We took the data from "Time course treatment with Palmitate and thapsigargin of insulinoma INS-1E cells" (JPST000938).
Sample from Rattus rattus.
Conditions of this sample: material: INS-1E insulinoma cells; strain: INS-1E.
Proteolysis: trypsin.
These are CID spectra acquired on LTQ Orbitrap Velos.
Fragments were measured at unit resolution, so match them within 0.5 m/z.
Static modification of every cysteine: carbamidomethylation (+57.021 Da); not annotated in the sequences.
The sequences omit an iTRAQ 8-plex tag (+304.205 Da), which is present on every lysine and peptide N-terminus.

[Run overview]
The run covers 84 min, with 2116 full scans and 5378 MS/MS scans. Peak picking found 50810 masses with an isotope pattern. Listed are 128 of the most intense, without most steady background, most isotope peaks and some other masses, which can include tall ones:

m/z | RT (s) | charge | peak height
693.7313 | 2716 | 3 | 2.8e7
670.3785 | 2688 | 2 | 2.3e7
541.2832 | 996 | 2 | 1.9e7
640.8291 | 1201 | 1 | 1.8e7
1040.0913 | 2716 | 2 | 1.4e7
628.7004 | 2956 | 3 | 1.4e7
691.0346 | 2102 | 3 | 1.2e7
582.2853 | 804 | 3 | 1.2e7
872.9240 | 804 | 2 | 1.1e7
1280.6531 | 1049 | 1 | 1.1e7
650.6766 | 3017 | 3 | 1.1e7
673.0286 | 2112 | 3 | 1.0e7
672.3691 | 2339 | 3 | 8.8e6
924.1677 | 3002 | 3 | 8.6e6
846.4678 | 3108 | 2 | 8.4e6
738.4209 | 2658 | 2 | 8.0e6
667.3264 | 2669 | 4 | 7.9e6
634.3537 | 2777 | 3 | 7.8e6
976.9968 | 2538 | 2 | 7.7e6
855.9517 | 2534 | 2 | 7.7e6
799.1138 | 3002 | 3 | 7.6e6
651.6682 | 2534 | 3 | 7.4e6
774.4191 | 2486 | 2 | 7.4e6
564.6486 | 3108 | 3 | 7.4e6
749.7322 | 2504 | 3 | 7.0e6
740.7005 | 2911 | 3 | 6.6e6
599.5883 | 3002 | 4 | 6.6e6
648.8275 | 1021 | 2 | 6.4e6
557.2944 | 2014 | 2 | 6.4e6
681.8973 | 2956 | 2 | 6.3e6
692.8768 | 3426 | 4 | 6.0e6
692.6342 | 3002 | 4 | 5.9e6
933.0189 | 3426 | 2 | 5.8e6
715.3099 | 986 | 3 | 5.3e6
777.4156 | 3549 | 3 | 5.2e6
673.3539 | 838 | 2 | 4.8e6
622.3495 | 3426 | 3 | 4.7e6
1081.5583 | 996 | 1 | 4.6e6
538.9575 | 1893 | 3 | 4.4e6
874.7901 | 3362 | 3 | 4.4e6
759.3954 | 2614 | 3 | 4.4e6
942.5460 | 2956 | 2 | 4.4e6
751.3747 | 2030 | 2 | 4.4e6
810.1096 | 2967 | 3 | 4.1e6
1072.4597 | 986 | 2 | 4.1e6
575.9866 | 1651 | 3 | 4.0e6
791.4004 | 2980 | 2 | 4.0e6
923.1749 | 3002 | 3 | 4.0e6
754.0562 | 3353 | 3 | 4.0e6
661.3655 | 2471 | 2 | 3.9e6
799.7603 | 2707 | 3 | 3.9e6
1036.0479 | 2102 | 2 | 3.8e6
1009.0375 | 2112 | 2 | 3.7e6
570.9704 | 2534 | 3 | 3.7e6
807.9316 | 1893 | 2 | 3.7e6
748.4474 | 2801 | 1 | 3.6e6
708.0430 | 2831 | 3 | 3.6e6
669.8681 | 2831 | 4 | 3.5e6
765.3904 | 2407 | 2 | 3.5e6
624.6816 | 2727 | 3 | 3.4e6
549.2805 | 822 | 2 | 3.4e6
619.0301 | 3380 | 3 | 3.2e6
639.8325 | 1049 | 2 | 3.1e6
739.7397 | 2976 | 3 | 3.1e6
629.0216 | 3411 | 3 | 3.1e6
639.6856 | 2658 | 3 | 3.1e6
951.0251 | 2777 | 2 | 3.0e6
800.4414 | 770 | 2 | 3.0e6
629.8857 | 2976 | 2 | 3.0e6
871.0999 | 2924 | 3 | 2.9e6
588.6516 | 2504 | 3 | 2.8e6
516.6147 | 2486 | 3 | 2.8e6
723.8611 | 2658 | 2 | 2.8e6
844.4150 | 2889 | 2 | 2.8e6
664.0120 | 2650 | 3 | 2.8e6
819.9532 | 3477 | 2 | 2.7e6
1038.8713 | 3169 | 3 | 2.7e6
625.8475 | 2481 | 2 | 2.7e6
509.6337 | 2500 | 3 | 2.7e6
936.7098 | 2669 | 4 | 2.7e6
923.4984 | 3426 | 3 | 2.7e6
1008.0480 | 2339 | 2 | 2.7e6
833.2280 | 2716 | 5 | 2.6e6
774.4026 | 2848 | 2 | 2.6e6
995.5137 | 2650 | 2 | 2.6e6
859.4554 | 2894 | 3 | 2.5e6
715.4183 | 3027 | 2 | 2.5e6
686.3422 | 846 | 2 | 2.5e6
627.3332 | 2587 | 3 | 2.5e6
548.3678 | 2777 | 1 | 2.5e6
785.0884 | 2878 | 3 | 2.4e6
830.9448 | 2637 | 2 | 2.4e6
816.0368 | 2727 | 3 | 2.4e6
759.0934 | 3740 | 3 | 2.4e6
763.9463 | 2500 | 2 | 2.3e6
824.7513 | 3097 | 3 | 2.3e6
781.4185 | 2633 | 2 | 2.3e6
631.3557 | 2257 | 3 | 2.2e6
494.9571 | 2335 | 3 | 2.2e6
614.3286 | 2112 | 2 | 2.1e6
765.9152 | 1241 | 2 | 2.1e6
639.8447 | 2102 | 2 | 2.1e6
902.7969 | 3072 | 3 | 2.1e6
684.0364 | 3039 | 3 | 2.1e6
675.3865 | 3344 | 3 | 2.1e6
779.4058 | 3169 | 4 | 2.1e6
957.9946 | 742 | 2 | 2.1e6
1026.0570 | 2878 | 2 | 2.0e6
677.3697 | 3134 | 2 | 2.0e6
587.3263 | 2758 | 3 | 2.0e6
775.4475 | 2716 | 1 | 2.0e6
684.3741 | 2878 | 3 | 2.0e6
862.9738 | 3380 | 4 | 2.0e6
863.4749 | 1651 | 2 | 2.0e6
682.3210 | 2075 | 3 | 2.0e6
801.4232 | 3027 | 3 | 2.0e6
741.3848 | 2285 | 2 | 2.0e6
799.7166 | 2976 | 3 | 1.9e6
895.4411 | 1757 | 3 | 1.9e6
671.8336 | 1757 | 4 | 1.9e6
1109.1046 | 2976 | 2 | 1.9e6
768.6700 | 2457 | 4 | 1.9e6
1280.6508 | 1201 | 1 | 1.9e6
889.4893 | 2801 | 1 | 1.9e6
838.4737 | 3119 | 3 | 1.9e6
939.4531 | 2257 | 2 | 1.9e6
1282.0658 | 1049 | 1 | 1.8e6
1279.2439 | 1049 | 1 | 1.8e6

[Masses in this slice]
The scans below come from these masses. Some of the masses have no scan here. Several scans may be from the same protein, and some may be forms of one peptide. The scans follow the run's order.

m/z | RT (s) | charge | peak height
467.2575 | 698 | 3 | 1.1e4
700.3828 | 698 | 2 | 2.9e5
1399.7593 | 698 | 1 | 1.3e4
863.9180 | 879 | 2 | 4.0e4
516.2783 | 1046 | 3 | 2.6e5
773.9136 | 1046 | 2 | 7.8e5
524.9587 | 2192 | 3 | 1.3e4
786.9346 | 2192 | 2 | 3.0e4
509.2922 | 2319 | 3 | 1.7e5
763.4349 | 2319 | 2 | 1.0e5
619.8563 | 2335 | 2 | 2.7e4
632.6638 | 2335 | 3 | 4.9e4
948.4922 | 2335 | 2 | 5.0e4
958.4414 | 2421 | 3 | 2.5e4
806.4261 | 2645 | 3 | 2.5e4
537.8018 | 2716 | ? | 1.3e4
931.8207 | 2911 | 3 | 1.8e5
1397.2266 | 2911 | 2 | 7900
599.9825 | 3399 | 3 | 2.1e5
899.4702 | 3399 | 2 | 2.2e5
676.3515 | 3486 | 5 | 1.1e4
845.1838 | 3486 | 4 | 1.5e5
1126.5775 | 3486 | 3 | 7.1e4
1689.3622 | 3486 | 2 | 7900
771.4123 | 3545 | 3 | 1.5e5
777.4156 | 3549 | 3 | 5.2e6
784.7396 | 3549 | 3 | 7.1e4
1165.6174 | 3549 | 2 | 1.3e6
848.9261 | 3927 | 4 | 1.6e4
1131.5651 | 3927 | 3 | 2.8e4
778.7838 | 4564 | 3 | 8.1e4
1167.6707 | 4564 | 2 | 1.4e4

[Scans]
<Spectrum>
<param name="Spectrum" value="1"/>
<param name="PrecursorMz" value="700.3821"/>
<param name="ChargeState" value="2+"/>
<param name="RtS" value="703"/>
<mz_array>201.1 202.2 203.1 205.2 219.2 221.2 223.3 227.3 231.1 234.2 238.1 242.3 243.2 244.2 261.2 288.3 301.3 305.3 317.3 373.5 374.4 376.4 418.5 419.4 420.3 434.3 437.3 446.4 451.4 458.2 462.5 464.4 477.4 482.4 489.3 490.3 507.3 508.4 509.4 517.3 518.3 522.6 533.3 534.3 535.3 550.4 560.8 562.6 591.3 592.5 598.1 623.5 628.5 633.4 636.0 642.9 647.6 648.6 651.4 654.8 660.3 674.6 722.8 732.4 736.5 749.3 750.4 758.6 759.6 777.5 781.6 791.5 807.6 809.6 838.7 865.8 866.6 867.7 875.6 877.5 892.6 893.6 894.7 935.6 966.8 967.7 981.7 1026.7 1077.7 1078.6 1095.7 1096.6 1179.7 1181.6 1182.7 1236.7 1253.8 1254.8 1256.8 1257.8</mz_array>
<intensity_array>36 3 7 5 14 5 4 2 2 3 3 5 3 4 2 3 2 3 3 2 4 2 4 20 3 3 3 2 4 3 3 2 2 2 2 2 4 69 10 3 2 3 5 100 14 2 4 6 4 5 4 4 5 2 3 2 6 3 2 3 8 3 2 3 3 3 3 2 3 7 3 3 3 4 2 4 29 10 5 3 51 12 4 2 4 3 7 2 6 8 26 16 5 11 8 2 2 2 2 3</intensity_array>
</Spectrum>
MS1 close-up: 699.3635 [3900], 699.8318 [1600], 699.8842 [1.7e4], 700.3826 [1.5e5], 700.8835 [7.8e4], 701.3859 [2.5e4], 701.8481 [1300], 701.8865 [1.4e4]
Match: NDGSVN(+0.98)GK (almost certain)
Protein: Tubulin-folding cofactor B (Tbcb, Q1RP74, Rattus norvegicus)
Matched peaks: 534.3: b(2), 508.4: y(2), 892.6: b(6), 866.6: y(6), 419.4: b(1), 535.3: b(2) isotope, 893.6: b(6) isotope, 509.4: y(2) isotope, 867.7: y(6) isotope, 777.5: b(5), 981.7: y(7), 875.6: b(6)-NH3, 451.4: y(1), 809.6: y(5), 623.5: y(3), 517.3: b(2)-NH3, 759.6: b(5)-H2O, 420.3: b(1) isotope

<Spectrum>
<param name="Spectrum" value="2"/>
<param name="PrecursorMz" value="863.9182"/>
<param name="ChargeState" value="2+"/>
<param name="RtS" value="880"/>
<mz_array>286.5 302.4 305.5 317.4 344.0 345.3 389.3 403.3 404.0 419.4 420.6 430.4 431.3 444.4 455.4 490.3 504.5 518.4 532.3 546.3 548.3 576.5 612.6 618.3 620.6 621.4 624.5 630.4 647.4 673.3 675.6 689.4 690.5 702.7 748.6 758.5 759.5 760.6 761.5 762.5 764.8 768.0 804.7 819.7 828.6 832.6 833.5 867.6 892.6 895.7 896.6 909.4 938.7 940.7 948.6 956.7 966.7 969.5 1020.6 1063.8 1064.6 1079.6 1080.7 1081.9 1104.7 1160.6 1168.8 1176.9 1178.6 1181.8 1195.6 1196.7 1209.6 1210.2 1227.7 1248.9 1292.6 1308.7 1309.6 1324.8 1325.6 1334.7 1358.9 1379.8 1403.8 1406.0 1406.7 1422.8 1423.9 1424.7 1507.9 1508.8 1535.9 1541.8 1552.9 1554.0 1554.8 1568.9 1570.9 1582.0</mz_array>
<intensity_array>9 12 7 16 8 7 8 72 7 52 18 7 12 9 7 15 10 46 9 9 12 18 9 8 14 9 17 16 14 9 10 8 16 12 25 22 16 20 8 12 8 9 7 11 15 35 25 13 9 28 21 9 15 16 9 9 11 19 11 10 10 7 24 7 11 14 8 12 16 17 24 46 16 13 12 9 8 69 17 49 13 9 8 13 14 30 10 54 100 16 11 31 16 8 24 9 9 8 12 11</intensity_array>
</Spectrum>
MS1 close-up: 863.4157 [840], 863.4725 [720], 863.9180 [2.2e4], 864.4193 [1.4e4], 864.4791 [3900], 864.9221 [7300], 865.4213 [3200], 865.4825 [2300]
Match: NIDE(-18.01)HANEDVER (about even) or NID(-18.01)EHANEDVER (about even)
Localization is not certain.
Protein: small monomeric GTPase (Rab10, M0R717, Rattus norvegicus)
Matched peaks for the leading candidate: 1423.9: b(10), 403.3: y(3), 1308.7: y(11), 419.4: b(1), 1324.8: b(9), 518.4: y(4), 832.6: y(7), 895.7: b(5), 1552.9: b(11), 1080.7: b(7) or y(9), 1195.6: y(10), 758.5: b(4), 896.6: b(5) isotope, 969.5: y(8), 420.6: b(1) isotope, 1309.6: y(11) isotope, 1178.6: y(10)-NH3, 630.4: y(5)-NH3 or b(3)-NH3, 938.7: a(6), 647.4: y(5) or b(3), 867.6: a(5), 1325.6: b(9) isotope, 966.7: b(6), 504.5: a(2), 1554.0: b(11) isotope, 948.6: b(6)-H2O

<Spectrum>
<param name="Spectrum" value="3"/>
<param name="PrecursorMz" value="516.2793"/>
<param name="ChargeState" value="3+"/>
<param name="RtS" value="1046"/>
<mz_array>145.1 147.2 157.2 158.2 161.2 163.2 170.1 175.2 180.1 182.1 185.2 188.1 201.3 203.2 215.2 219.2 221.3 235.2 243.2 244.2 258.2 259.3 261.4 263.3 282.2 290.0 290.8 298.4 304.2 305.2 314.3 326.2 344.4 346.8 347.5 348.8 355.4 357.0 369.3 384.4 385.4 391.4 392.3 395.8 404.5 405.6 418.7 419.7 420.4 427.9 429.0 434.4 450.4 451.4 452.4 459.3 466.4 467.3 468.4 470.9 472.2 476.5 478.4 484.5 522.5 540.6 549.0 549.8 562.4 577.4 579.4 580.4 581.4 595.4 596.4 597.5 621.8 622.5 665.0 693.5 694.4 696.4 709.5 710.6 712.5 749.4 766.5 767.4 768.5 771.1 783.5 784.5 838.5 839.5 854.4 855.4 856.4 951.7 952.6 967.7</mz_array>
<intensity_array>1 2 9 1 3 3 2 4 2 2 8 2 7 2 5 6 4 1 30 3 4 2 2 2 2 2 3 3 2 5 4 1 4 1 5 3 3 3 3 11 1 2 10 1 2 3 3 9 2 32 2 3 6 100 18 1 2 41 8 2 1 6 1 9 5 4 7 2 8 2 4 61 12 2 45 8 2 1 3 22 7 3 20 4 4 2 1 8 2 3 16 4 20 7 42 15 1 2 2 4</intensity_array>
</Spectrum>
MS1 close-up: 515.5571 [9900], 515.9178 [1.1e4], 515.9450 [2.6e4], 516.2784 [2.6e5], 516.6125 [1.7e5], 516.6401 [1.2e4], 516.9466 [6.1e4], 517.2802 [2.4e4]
Match: M(+31.99)QLEEEK (highly likely)
Protein: Myocardin related transcription factor B (Mrtfb, A0A8I6GJE3, Rattus norvegicus)
Matched peaks: 451.4: y(1), 580.4: y(2), 596.4: b(2), 467.3: y(5)-H2O(2+), 838.5: y(4) or b(4), 709.5: y(3) or b(3), 452.4: y(1) isotope, 581.4: y(2) isotope, 419.7: y(4)(2+) or b(4)(2+), 484.5: b(5)(2+), 597.5: b(2) isotope, 562.4: y(2)-H2O, 476.5: y(5)(2+), 434.4: y(1)-NH3, 951.7: y(5), 952.6: y(5) isotope

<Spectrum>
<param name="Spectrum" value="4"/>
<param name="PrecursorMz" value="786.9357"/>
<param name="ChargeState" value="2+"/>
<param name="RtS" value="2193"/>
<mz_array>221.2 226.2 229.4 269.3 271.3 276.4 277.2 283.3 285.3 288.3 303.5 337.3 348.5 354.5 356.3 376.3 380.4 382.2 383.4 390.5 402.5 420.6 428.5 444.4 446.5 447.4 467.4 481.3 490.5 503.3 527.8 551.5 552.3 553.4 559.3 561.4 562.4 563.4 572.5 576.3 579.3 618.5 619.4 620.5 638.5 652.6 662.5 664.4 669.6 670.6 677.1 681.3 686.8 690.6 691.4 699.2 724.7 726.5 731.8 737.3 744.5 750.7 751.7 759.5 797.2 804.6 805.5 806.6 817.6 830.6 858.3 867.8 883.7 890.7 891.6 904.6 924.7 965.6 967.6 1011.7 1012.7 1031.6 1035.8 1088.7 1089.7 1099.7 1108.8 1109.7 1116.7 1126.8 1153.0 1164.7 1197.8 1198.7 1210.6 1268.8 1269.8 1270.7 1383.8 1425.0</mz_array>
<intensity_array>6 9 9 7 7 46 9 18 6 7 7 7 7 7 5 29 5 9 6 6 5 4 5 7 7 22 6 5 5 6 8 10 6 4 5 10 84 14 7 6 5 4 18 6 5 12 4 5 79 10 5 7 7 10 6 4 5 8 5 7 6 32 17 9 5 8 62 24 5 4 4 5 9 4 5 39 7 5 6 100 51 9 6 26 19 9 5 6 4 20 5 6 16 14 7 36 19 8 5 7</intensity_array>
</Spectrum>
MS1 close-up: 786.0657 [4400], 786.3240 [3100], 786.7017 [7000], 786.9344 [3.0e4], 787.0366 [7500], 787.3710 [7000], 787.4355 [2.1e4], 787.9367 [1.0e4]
Match: AAN(+0.98)GADVPQGVIR (almost certain)
Protein: Rho GTPase-activating protein 18 (Arhgap18, A6JPF6, Rattus norvegicus)
Matched peaks: 1011.7: y(10), 562.4: b(3), 669.6: y(6), 805.5: b(6), 1012.7: y(10) isotope, 904.6: b(7), 1268.8: b(11)-NH3, 376.3: b(1), 806.6: b(6) isotope, 447.4: b(2), 1126.8: y(11), 1269.8: b(11)-NH3 isotope, 619.4: b(4), 1197.8: y(12), 1198.7: y(12) isotope, 563.4: b(3) isotope, 652.6: y(6)-NH3, 690.6: b(5), 670.6: y(6) isotope, 883.7: y(8), 444.4: y(4), 288.3: y(2), 271.3: y(2)-NH3, 572.5: y(5), 1109.7: y(11)-NH3, 620.5: b(4) isotope, 691.4: b(5) isotope, 662.5: a(5)

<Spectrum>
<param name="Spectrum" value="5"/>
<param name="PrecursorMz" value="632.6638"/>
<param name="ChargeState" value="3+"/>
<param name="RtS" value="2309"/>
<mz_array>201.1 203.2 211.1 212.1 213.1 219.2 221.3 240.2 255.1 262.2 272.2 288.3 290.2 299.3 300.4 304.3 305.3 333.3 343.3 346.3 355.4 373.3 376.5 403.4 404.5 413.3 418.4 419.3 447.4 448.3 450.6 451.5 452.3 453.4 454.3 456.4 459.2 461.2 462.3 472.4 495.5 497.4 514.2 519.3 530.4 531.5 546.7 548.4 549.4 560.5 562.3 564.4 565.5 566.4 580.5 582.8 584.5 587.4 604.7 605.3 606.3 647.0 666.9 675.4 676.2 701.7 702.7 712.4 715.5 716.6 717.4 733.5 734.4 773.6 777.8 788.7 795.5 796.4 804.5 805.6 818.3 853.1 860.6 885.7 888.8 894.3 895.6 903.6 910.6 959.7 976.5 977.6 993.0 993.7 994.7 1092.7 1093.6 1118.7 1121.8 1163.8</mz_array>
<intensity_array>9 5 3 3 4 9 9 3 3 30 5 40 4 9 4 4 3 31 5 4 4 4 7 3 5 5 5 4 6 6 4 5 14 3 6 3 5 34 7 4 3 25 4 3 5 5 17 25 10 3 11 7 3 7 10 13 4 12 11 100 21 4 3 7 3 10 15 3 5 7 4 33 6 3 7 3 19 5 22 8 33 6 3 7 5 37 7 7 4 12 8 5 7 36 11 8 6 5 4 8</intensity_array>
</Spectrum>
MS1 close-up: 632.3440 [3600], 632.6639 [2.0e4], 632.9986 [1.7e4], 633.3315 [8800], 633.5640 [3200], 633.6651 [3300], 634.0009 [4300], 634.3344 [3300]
Match: M(+15.99)DDIVVVAQGSQASR (almost certain)
Protein: BLOC-1-related complex subunit 5 (Borcs5, F7EXS9, Rattus norvegicus)
Matched peaks: 605.3: y(6), 894.3: b(5), 993.7: b(6), 461.2: y(4), 733.5: y(7), 818.3: b(13)(2+), 333.3: y(3), 262.2: y(2), 497.4: b(6)(2+), 548.4: y(5), 804.5: y(8), 606.3: y(6) isotope, 795.5: b(4), 546.7: b(7)(2+), 452.3: b(1) or y(9)(2+), 582.8: b(8)(2+), 587.4: y(6)-H2O, 994.7: b(6) isotope, 805.6: y(8) isotope, 1163.8: b(8), 1092.7: b(7), 462.3: y(4) isotope, 903.6: y(9), 1093.6: b(7) isotope, 734.4: y(7) isotope, 796.4: b(4) isotope

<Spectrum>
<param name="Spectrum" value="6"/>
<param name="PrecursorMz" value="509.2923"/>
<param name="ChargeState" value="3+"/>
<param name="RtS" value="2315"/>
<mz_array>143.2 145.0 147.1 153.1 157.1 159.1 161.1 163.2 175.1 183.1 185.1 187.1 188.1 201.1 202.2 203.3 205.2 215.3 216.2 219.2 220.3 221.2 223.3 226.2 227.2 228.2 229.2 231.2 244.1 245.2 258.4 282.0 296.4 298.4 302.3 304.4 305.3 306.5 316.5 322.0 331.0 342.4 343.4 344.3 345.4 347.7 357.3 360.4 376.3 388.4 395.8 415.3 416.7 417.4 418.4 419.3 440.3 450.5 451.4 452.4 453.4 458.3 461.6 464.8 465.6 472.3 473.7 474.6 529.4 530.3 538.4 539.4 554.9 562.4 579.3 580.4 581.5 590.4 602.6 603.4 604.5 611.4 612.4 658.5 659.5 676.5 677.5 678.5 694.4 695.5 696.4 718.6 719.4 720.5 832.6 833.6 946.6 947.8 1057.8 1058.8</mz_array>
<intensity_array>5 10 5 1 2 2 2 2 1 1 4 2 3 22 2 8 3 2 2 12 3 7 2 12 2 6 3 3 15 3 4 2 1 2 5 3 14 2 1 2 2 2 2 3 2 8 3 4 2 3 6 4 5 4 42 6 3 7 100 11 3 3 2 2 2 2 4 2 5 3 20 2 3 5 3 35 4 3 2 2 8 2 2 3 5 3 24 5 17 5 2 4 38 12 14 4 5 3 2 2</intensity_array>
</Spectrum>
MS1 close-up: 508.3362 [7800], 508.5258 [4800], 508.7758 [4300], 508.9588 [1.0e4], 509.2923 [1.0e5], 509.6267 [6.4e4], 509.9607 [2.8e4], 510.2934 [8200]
Match: LADDLNEK (almost certain)
Protein: Myocardin related transcription factor B (Mrtfb, A0A8I6GJE3, Rattus norvegicus)
Matched peaks: 451.4: y(1), 418.4: b(1), 719.4: b(4), 580.4: y(2), 677.5: y(3)-NH3, 538.4: b(7)(2+), 694.4: y(3), 832.6: b(5), 226.2: y(1)(2+), 720.5: b(4) isotope, 452.4: y(1) isotope, 347.7: y(3)(2+), 604.5: b(3), 419.3: b(1) isotope, 946.6: b(6), 562.4: y(2)-H2O, 678.5: y(3)-NH3 isotope, 695.5: y(3) isotope, 833.6: b(5) isotope, 581.5: y(2) isotope, 676.5: y(3)-H2O, 554.9: y(7)(2+), 947.8: b(6) isotope

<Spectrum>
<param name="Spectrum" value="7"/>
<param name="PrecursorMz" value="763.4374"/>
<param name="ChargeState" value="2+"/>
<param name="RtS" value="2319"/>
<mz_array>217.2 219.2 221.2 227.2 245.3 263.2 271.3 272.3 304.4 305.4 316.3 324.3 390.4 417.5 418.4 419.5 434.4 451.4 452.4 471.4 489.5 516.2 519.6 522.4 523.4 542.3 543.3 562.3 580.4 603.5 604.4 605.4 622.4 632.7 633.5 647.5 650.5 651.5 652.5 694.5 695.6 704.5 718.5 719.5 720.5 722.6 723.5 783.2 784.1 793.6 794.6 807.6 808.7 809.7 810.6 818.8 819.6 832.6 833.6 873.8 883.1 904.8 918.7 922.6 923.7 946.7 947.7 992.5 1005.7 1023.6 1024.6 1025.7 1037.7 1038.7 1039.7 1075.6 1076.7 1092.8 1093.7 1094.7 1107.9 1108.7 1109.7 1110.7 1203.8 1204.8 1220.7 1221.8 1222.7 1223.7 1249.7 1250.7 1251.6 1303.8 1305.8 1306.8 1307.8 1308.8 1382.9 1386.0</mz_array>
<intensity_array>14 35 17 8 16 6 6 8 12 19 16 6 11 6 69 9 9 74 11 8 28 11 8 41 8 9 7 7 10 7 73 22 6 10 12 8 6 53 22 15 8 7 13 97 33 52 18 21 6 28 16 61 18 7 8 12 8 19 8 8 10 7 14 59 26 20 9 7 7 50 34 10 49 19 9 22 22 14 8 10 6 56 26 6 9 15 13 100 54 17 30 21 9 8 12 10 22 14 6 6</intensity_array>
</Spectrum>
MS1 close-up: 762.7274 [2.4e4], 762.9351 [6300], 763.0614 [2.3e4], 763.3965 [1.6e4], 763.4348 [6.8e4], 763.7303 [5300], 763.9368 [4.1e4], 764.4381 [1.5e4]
The same neutral mass as scan 6, in a different charge state and at about the same time. Recurring here: that scan's b(1), b(3), b(4), b(5), b(6), y(1), y(2) and y(3).
Match: LADDLNEK (almost certain)
Protein: Myocardin related transcription factor B (Mrtfb, A0A8I6GJE3, Rattus norvegicus)
Matched peaks: 719.5: b(4), 451.4: y(1), 604.4: b(3), 418.4: b(1), 807.6: y(4), 922.6: y(5), 1108.7: y(7), 1037.7: y(6), 720.5: b(4) isotope, 489.5: b(2), 1109.7: y(7) isotope, 923.7: y(5) isotope, 1075.6: b(7), 605.4: b(3) isotope, 946.7: b(6), 832.6: b(5), 1038.7: y(6) isotope, 808.7: y(4) isotope, 694.5: y(3), 390.4: a(1), 452.4: y(1) isotope, 580.4: y(2), 947.7: b(6) isotope, 434.4: y(1)-NH3, 419.5: b(1) isotope, 695.6: y(3) isotope, 471.4: b(2)-H2O, 519.6: y(6)(2+), 833.6: b(5) isotope

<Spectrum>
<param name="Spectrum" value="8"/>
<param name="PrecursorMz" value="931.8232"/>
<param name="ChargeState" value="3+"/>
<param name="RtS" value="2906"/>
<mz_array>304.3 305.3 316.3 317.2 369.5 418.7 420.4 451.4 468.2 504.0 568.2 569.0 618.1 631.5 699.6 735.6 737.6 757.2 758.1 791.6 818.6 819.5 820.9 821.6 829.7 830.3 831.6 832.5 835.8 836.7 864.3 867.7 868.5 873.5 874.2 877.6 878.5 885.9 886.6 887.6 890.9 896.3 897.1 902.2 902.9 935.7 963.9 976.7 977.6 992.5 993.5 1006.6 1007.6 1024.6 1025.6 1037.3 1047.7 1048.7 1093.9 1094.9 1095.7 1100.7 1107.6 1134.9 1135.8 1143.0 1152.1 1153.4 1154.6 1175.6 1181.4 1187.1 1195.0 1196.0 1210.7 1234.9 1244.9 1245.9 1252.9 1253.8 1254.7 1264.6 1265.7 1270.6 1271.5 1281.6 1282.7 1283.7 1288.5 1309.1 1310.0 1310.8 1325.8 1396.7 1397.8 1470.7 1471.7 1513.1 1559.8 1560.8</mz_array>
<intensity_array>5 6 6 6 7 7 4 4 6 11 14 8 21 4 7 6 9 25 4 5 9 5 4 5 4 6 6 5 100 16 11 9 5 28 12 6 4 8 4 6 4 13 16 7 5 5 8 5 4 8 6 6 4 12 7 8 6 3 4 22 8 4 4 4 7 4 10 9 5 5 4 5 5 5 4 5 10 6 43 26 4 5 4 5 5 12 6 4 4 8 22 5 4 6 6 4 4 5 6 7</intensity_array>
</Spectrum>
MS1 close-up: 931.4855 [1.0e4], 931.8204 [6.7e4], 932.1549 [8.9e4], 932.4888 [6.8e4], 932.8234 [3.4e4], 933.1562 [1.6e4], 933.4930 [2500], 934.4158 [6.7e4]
Match: KVVAEVYDQERFDNSDLSA (almost certain)
Protein: Poly(U)-binding-splicing factor PUF60 (Puf60, Q9WV25, Rattus norvegicus)
Matched peaks: 835.8: b(16)(3+), 1252.9: b(16)(2+), 873.5: b(17)(3+), 757.2: b(8)(2+), 1094.9: b(13)(2+), 618.1: b(6)(2+), 1024.6: y(9), 1281.6: y(11), 504.0: b(4)(2+) or y(9)-H2O(2+), 1152.1: b(14)(2+), 818.6: b(2)-H2O, 737.6: b(1), 1309.1: b(17)(2+), 963.9: b(11)(2+), 1037.3: b(12)(2+), 1135.8: b(5), 1025.6: y(9) isotope, 1560.8: y(13) isotope, 1282.7: y(11) isotope, 1396.7: y(12), 1397.8: y(12) isotope, 1559.8: y(13), 819.5: b(2)-H2O isotope, 935.7: b(3), 868.5: y(8), 1513.1: b(8), 1234.9: b(6)

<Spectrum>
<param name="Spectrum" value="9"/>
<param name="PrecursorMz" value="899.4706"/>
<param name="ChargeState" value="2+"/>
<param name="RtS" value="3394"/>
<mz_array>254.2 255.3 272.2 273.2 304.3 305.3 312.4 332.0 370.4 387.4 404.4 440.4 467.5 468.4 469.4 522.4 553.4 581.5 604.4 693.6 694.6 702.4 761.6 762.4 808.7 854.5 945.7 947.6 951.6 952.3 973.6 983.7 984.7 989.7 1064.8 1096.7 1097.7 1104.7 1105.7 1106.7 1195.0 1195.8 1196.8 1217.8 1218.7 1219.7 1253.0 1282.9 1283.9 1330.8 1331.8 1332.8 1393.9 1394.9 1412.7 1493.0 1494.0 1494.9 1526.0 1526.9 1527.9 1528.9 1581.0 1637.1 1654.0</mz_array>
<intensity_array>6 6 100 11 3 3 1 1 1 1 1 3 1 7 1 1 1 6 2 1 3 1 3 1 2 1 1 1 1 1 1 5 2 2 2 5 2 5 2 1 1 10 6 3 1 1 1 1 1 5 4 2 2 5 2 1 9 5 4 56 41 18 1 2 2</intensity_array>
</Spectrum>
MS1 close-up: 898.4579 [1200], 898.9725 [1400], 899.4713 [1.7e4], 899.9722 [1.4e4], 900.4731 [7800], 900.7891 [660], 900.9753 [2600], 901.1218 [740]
Match: YLLCELVSEDPR (almost certain)
Protein: Ribonuclease P/MRP protein subunit POP5 (Pop5, A6J1W1, Rattus norvegicus)
Matched peaks: 272.2: y(2), 1526.9: b(10), 1527.9: b(10) isotope, 1195.8: b(7), 468.4: b(1), 254.2: y(2)-H2O, 1196.8: b(7) isotope, 581.5: b(2), 1096.7: b(6), 1394.9: b(9)-NH3, 1104.7: y(9), 983.7: b(5), 1330.8: y(11), 1331.8: y(11) isotope, 694.6: b(3), 1217.8: y(10), 440.4: a(1), 1105.7: y(9) isotope, 984.7: b(5) isotope, 1097.7: b(6) isotope, 469.4: b(1) isotope, 1218.7: y(10) isotope

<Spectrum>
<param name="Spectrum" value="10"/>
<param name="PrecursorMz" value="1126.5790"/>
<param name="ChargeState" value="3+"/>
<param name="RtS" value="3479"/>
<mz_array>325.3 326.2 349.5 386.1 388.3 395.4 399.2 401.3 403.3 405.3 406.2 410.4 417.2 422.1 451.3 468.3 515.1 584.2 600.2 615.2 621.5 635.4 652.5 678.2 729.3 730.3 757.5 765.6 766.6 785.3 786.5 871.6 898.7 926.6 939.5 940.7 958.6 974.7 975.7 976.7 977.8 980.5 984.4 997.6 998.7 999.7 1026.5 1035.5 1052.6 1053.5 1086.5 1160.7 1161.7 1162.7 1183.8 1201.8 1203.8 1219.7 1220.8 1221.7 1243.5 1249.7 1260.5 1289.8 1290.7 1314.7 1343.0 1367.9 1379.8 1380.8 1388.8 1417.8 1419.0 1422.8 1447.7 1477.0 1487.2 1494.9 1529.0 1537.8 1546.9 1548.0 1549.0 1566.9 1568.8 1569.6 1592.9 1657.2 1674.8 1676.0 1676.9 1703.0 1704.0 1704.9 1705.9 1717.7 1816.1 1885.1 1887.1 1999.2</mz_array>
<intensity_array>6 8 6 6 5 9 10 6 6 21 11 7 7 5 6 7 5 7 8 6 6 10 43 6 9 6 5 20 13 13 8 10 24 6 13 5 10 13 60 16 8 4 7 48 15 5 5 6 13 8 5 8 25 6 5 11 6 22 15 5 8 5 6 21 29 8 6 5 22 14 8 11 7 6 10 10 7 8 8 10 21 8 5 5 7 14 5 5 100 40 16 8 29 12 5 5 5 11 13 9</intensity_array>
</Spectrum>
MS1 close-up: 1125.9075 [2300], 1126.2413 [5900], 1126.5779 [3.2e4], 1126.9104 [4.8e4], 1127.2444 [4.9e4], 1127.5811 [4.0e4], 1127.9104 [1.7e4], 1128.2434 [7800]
Match: YVW(+31.99)LVYEQEQPLNCDEPILSNK (highly likely)
Protein: Phosphatidylethanolamine-binding protein 1 (Pebp1, P31044, Rattus norvegicus)
Matched peaks: 1674.8: b(10), 975.7: y(6), 997.6: b(5), 652.5: y(3), 1676.0: b(10) isotope, 1704.0: y(12), 898.7: b(4), 1219.7: y(8), 1379.8: y(9), 1289.8: b(7), 1546.9: b(9), 765.6: y(4), 976.7: y(6) isotope, 998.7: b(5) isotope, 1220.8: y(8) isotope, 1380.8: y(9) isotope, 785.3: b(3), 1704.9: y(12) isotope, 1885.1: b(12), 1201.8: y(8)-H2O or b(16)(2+), 1417.8: b(8), 635.4: y(3)-NH3, 958.6: y(6)-NH3, 1999.2: b(13), 1548.0: b(9) isotope, 786.5: b(3) isotope, 1160.7: b(6), 468.3: b(1), 451.3: y(1), 757.5: a(3)

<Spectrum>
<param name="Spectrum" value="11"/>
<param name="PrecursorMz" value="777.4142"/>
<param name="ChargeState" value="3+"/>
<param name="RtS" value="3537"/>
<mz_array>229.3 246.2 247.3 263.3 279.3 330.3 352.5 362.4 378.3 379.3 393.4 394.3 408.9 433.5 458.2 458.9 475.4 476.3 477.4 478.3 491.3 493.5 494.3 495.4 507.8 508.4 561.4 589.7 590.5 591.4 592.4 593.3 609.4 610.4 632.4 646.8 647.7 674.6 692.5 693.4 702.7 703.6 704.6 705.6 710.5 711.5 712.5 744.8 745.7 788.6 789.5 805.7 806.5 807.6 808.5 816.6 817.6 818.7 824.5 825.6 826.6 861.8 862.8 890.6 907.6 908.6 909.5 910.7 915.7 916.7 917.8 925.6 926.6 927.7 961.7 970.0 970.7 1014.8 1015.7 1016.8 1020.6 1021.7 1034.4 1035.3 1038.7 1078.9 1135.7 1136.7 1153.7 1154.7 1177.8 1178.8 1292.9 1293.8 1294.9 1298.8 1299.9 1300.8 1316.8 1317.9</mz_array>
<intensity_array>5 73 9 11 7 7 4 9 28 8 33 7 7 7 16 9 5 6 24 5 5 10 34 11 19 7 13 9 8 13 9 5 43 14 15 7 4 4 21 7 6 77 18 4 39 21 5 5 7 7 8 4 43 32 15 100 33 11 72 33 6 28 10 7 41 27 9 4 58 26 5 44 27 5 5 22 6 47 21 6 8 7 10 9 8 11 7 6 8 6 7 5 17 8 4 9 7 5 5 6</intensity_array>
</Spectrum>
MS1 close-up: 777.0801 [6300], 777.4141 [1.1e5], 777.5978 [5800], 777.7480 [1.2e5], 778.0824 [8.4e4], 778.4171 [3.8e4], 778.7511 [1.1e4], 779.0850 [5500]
Match: GAQAAIVVYDITNTDTFAR (almost certain)
Protein: small monomeric GTPase (Rab5c, F7ERX6, Rattus norvegicus)
Matched peaks: 816.6: b(6), 703.6: b(5) or b(11)(2+), 246.2: y(2), 824.5: y(7), 915.7: b(7), 1014.8: b(8), 925.6: y(8), 609.4: y(5), 907.6: y(8)-H2O, 710.5: y(6), 494.3: y(4), 817.6: b(6) isotope, 825.6: y(7) isotope, 393.4: y(3), 861.8: b(14)(2+), 926.6: y(8) isotope, 916.7: b(7) isotope, 477.4: y(4)-NH3, 970.0: b(16)(2+), 711.5: y(6) isotope, 692.5: y(6)-H2O, 1015.7: b(8) isotope, 1292.9: b(10), 632.4: b(4), 610.4: y(5) isotope, 591.4: y(5)-H2O, 561.4: b(3), 495.4: y(4) isotope, 1078.9: b(18)(2+), 1034.4: b(17)-H2O(2+), 362.4: b(1), 589.7: b(9)(2+), 1038.7: y(9), 1293.8: b(10) isotope, 1020.6: y(9)-H2O, 1153.7: y(10), 1177.8: b(9), 788.6: a(6), 693.4: y(6)-H2O isotope, 433.5: b(2), 394.3: y(3) isotope, 1135.7: y(10)-H2O, 1154.7: y(10) isotope, 1316.8: y(11), 1178.8: b(9) isotope, 478.3: y(4)-NH3 isotope, 229.3: y(2)-NH3

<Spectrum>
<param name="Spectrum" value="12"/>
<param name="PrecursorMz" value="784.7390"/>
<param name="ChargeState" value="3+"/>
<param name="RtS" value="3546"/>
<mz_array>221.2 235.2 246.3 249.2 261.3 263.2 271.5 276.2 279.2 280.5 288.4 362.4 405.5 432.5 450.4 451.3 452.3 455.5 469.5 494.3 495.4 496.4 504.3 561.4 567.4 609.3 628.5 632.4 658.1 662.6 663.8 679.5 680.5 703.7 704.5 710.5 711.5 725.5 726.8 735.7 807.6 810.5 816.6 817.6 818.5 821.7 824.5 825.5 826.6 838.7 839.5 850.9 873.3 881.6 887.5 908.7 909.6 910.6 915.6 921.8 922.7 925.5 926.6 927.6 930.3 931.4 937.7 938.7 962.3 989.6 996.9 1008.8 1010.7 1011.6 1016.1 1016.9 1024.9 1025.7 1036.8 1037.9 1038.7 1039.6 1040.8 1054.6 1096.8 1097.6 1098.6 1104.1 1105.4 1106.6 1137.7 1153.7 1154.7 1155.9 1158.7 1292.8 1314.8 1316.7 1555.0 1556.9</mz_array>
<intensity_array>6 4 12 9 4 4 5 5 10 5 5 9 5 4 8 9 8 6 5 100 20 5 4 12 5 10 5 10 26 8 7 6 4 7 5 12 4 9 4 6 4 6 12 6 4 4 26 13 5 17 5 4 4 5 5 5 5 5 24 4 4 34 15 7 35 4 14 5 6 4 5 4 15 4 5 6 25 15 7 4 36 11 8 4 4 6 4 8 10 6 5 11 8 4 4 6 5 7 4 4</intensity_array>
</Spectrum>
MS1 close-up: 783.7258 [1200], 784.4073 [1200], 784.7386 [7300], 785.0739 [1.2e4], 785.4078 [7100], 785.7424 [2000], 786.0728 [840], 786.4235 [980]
Match: not identified

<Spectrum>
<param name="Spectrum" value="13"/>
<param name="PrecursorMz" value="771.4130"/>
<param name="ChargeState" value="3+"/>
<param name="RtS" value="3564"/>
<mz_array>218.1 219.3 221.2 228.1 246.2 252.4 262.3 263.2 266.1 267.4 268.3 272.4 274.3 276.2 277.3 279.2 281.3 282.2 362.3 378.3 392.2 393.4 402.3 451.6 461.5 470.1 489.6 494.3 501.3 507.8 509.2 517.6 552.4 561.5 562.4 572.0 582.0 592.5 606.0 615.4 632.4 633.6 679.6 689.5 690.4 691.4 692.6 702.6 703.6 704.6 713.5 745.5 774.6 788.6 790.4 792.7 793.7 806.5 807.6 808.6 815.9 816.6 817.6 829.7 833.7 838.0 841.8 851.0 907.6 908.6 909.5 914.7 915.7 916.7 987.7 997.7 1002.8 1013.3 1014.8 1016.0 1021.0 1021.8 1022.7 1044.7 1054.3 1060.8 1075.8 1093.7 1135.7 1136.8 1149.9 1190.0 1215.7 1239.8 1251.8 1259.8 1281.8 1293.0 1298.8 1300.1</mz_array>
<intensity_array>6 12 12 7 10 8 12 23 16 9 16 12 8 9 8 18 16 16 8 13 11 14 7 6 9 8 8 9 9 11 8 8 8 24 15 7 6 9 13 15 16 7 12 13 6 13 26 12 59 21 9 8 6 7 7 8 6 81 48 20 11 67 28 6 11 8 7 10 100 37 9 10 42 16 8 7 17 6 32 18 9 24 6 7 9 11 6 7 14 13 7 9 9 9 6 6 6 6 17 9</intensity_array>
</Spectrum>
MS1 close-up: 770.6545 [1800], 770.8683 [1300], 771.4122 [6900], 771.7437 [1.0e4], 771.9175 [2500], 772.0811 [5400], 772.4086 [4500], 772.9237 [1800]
Against scan 11, this peptide measures about 18.00 Da lighter. Shared peaks include scan 11's b(4), b(6), b(7), b(8), b(10), y(2), y(3) and y(4). Shifted by that mass: that scan's y(6) to 692.6, y(7) to 806.5, y(8) to 907.6, y(10) to 1135.7, y(11) to 1298.8.
Match: GAQAAIVVYDITNT(-18.01)DTFAR (about even) or GAQAAIVVYDITNTD(-18.01)TFAR (less likely) or GAQAAIVVYDITNTDT(-18.01)FAR (less likely)
Localization is not certain.
Protein: small monomeric GTPase (Rab5c, F7ERX6, Rattus norvegicus)
Matched peaks for the leading candidate: 907.6: y(8), 806.5: y(7), 816.6: b(6), 703.6: b(5) or b(11)(2+), 807.6: y(7) isotope, 915.7: b(7), 908.6: y(8) isotope, 1014.8: b(8), 817.6: b(6) isotope, 692.6: y(6), 561.5: b(3), 1298.8: y(11), 916.7: b(7) isotope, 632.4: b(4), 1135.7: y(10), 393.4: y(3), 1136.8: y(10) isotope, 246.2: y(2), 592.5: y(5)-NH3, 494.3: y(4), 362.3: b(1), 997.7: b(8)-NH3, 633.6: b(4) isotope, 1281.8: y(11)-NH3, 1293.0: b(10)

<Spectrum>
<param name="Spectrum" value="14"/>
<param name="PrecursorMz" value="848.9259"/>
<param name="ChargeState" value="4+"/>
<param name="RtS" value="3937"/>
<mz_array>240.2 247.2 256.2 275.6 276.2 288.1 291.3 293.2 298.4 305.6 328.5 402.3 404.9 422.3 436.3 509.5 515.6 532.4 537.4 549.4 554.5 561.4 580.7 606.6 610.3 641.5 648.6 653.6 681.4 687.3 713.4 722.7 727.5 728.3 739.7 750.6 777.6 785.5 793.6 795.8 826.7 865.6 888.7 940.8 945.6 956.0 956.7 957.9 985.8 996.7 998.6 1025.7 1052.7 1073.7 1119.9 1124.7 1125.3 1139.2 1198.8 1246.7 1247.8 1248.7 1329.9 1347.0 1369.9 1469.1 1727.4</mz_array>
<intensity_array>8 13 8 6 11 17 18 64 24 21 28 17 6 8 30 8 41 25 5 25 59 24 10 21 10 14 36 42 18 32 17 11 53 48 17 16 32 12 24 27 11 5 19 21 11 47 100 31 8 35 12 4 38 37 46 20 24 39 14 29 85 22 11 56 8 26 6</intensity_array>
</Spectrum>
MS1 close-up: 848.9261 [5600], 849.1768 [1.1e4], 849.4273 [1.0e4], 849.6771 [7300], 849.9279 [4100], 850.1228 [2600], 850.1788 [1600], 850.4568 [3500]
Match: GFAFVEYEVPEAAQLALEQM(+15.99)NSVM(+15.99)LGGR (highly likely)
Protein: Poly(U)-binding-splicing factor PUF60 (Puf60, Q9WV25, Rattus norvegicus)
Matched peaks: 1247.8: b(8), 1347.0: b(9), 727.5: b(4), 956.0: b(6), 1073.7: y(20)(2+), 648.6: y(6), 996.7: y(9), 549.4: y(5), 532.4: y(5)-NH3, 1248.7: b(8) isotope, 1124.7: y(10), 402.3: y(4), 1329.9: b(21)(2+), 722.7: b(10)(2+), 826.7: b(5), 580.7: b(3), 509.5: b(2), 275.6: y(5)(2+)

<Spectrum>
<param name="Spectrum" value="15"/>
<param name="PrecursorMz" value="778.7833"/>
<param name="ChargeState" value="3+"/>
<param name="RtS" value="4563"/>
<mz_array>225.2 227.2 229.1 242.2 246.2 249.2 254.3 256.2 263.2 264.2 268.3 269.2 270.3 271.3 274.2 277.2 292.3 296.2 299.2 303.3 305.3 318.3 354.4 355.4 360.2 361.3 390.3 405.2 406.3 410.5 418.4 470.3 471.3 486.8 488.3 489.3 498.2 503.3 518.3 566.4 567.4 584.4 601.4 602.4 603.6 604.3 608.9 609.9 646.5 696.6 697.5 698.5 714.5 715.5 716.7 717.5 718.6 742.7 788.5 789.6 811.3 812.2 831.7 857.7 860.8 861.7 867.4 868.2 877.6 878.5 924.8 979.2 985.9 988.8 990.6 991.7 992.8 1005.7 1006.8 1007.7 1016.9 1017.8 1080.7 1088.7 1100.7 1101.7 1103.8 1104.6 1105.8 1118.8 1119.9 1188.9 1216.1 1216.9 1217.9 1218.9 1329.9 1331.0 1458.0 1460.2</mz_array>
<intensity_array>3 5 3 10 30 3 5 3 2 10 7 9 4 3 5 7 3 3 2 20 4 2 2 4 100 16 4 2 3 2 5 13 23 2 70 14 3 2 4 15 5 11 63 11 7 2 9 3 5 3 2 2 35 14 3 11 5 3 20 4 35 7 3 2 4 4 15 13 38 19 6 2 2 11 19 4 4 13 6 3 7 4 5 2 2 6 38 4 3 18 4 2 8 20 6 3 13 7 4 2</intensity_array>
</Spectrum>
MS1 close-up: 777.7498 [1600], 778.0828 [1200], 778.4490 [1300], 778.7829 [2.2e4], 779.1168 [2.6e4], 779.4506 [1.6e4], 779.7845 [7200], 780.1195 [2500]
Match: LADLASDLLLQYLLQGGAR (almost certain)
Protein: Neurosecretory protein VGF (Vgf, P20156, Rattus norvegicus)
Matched peaks: 360.2: y(4), 488.3: y(5), 601.4: y(6), 877.6: y(8), 1103.8: b(8), 811.3: b(12)(2+), 714.5: y(7), 246.2: y(2), 471.3: y(5)-NH3 or b(2)-H2O, 1216.9: b(9), 788.5: b(5), 303.3: y(3), 878.5: y(8) isotope, 990.6: b(7), 1118.8: y(10), 361.3: y(4) isotope, 867.4: b(13)(2+), 715.5: y(7) isotope, 1329.9: b(10), 470.3: y(5)-H2O, 1005.7: y(9), 602.4: y(6) isotope, 584.4: y(6)-NH3, 717.5: b(4), 608.9: b(9)(2+), 1331.0: b(10) isotope, 1006.8: y(9) isotope, 1101.7: y(10)-NH3, 1217.9: b(9) isotope, 1080.7: b(18)(2+), 418.4: b(1), 718.6: b(4) isotope, 991.7: b(7) isotope, 390.3: a(1), 1104.6: b(8) isotope, 789.6: b(5) isotope, 1458.0: b(11), 1119.9: y(10) isotope, 979.2: b(15)-H2O(2+)

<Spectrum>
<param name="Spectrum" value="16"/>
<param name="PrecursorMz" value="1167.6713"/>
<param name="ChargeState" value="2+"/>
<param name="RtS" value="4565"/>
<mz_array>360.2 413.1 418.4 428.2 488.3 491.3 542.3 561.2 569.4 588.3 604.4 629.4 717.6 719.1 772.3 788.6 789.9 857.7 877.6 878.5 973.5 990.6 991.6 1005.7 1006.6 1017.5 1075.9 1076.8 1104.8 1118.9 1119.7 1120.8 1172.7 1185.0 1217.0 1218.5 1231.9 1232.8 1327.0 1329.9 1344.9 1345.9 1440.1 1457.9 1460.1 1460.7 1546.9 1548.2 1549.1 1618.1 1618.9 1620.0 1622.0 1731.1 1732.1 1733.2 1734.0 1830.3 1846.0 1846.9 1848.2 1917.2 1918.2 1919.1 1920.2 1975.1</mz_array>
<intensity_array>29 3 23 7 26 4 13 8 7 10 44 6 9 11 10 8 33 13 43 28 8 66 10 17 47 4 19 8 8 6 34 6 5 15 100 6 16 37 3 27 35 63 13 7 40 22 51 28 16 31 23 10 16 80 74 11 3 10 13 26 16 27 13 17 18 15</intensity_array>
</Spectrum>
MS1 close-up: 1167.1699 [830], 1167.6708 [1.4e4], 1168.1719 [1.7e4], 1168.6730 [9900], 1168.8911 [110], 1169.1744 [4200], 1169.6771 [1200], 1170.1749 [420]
Same neutral mass as scan 15, in a different charge state and at about the same time. Shared peaks include scan 15's b(9), b(10), b(11), y(4), y(5), y(8), y(9) and y(10).
Match: LADLASDLLLQYLLQGGAR (almost certain)
Protein: Neurosecretory protein VGF (Vgf, P20156, Rattus norvegicus)
Matched peaks: 1217.0: b(9), 1731.1: y(16), 1732.1: y(16) isotope, 990.6: b(7), 1546.9: y(14), 604.4: b(3), 877.6: y(8), 1460.1: y(13), 1344.9: y(12), 1618.1: y(15), 360.2: y(4), 878.5: y(8) isotope, 1917.2: y(18), 1329.9: b(10), 1846.9: b(14), 488.3: y(5), 418.4: b(1), 1005.7: y(9), 1231.9: y(11), 1975.1: b(15), 1440.1: b(11)-H2O, 1846.0: y(17), 1918.2: y(18) isotope, 857.7: b(6)-H2O, 991.6: b(7) isotope, 717.6: b(4), 973.5: b(7)-NH3, 788.6: b(5), 1457.9: b(11), 1118.9: y(10), 1327.0: y(12)-H2O

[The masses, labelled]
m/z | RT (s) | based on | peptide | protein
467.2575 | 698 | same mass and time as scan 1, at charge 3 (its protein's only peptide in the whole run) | NDGSVN(+0.98)GK | Tbcb (rests on one peptide)
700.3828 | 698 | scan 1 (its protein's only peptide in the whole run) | NDGSVN(+0.98)GK | Tbcb (rests on one peptide)
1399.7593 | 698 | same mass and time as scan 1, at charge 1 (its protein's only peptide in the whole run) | NDGSVN(+0.98)GK | Tbcb (rests on one peptide)
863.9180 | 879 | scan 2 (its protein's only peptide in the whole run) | NIDE(-18.01)HANEDVER (site uncertain) | Rab10 (rests on one peptide)
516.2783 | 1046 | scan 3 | M(+31.99)QLEEEK | Mrtfb
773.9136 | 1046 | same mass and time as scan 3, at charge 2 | M(+31.99)QLEEEK | Mrtfb
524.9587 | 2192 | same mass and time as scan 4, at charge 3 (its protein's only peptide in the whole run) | AAN(+0.98)GADVPQGVIR | Arhgap18 (rests on one peptide)
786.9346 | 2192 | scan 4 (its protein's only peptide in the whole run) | AAN(+0.98)GADVPQGVIR | Arhgap18 (rests on one peptide)
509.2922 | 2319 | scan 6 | LADDLNEK | Mrtfb
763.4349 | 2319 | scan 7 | LADDLNEK | Mrtfb
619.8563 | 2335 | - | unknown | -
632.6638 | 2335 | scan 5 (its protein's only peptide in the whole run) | M(+15.99)DDIVVVAQGSQASR | Borcs5 (rests on one peptide)
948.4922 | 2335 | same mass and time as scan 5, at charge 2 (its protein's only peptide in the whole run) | M(+15.99)DDIVVVAQGSQASR | Borcs5 (rests on one peptide)
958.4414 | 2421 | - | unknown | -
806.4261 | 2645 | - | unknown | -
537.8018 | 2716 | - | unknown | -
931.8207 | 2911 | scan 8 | KVVAEVYDQERFDNSDLSA | Puf60
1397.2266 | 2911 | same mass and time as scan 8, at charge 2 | KVVAEVYDQERFDNSDLSA | Puf60
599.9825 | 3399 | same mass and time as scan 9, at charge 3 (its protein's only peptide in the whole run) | YLLCELVSEDPR | Pop5 (rests on one peptide)
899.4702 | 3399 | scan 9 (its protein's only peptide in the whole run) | YLLCELVSEDPR | Pop5 (rests on one peptide)
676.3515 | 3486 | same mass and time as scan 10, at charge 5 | YVW(+31.99)LVYEQEQPLNCDEPILSNK | Pebp1
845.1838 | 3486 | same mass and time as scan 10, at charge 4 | YVW(+31.99)LVYEQEQPLNCDEPILSNK | Pebp1
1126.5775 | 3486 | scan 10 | YVW(+31.99)LVYEQEQPLNCDEPILSNK | Pebp1
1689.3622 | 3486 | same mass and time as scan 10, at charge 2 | YVW(+31.99)LVYEQEQPLNCDEPILSNK | Pebp1
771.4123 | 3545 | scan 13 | GAQAAIVVYDITNT(-18.01)DTFAR (site uncertain) | Rab5c
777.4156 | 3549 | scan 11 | GAQAAIVVYDITNTDTFAR | Rab5c
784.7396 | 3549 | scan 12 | unknown | -
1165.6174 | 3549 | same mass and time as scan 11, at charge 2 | GAQAAIVVYDITNTDTFAR | Rab5c
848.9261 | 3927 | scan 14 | GFAFVEYEVPEAAQLALEQM(+15.99)NSVM(+15.99)LGGR | Puf60
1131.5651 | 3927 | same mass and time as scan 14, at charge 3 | GFAFVEYEVPEAAQLALEQM(+15.99)NSVM(+15.99)LGGR | Puf60
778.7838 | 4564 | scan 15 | LADLASDLLLQYLLQGGAR | Vgf
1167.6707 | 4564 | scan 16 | LADLASDLLLQYLLQGGAR | Vgf

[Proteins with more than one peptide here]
- Scans 3, 6 and 7: 2 peptides of Myocardin related transcription factor B (Mrtfb, A0A8I6GJE3, Rattus norvegicus). These scans cover residues 171-178 and 628-634 of its 1124 residues.
- Scans 8 and 14: 2 peptides of Poly(U)-binding-splicing factor PUF60 (Puf60, Q9WV25, Rattus norvegicus). These scans cover residues 176-203 and 546-564 of its 564 residues.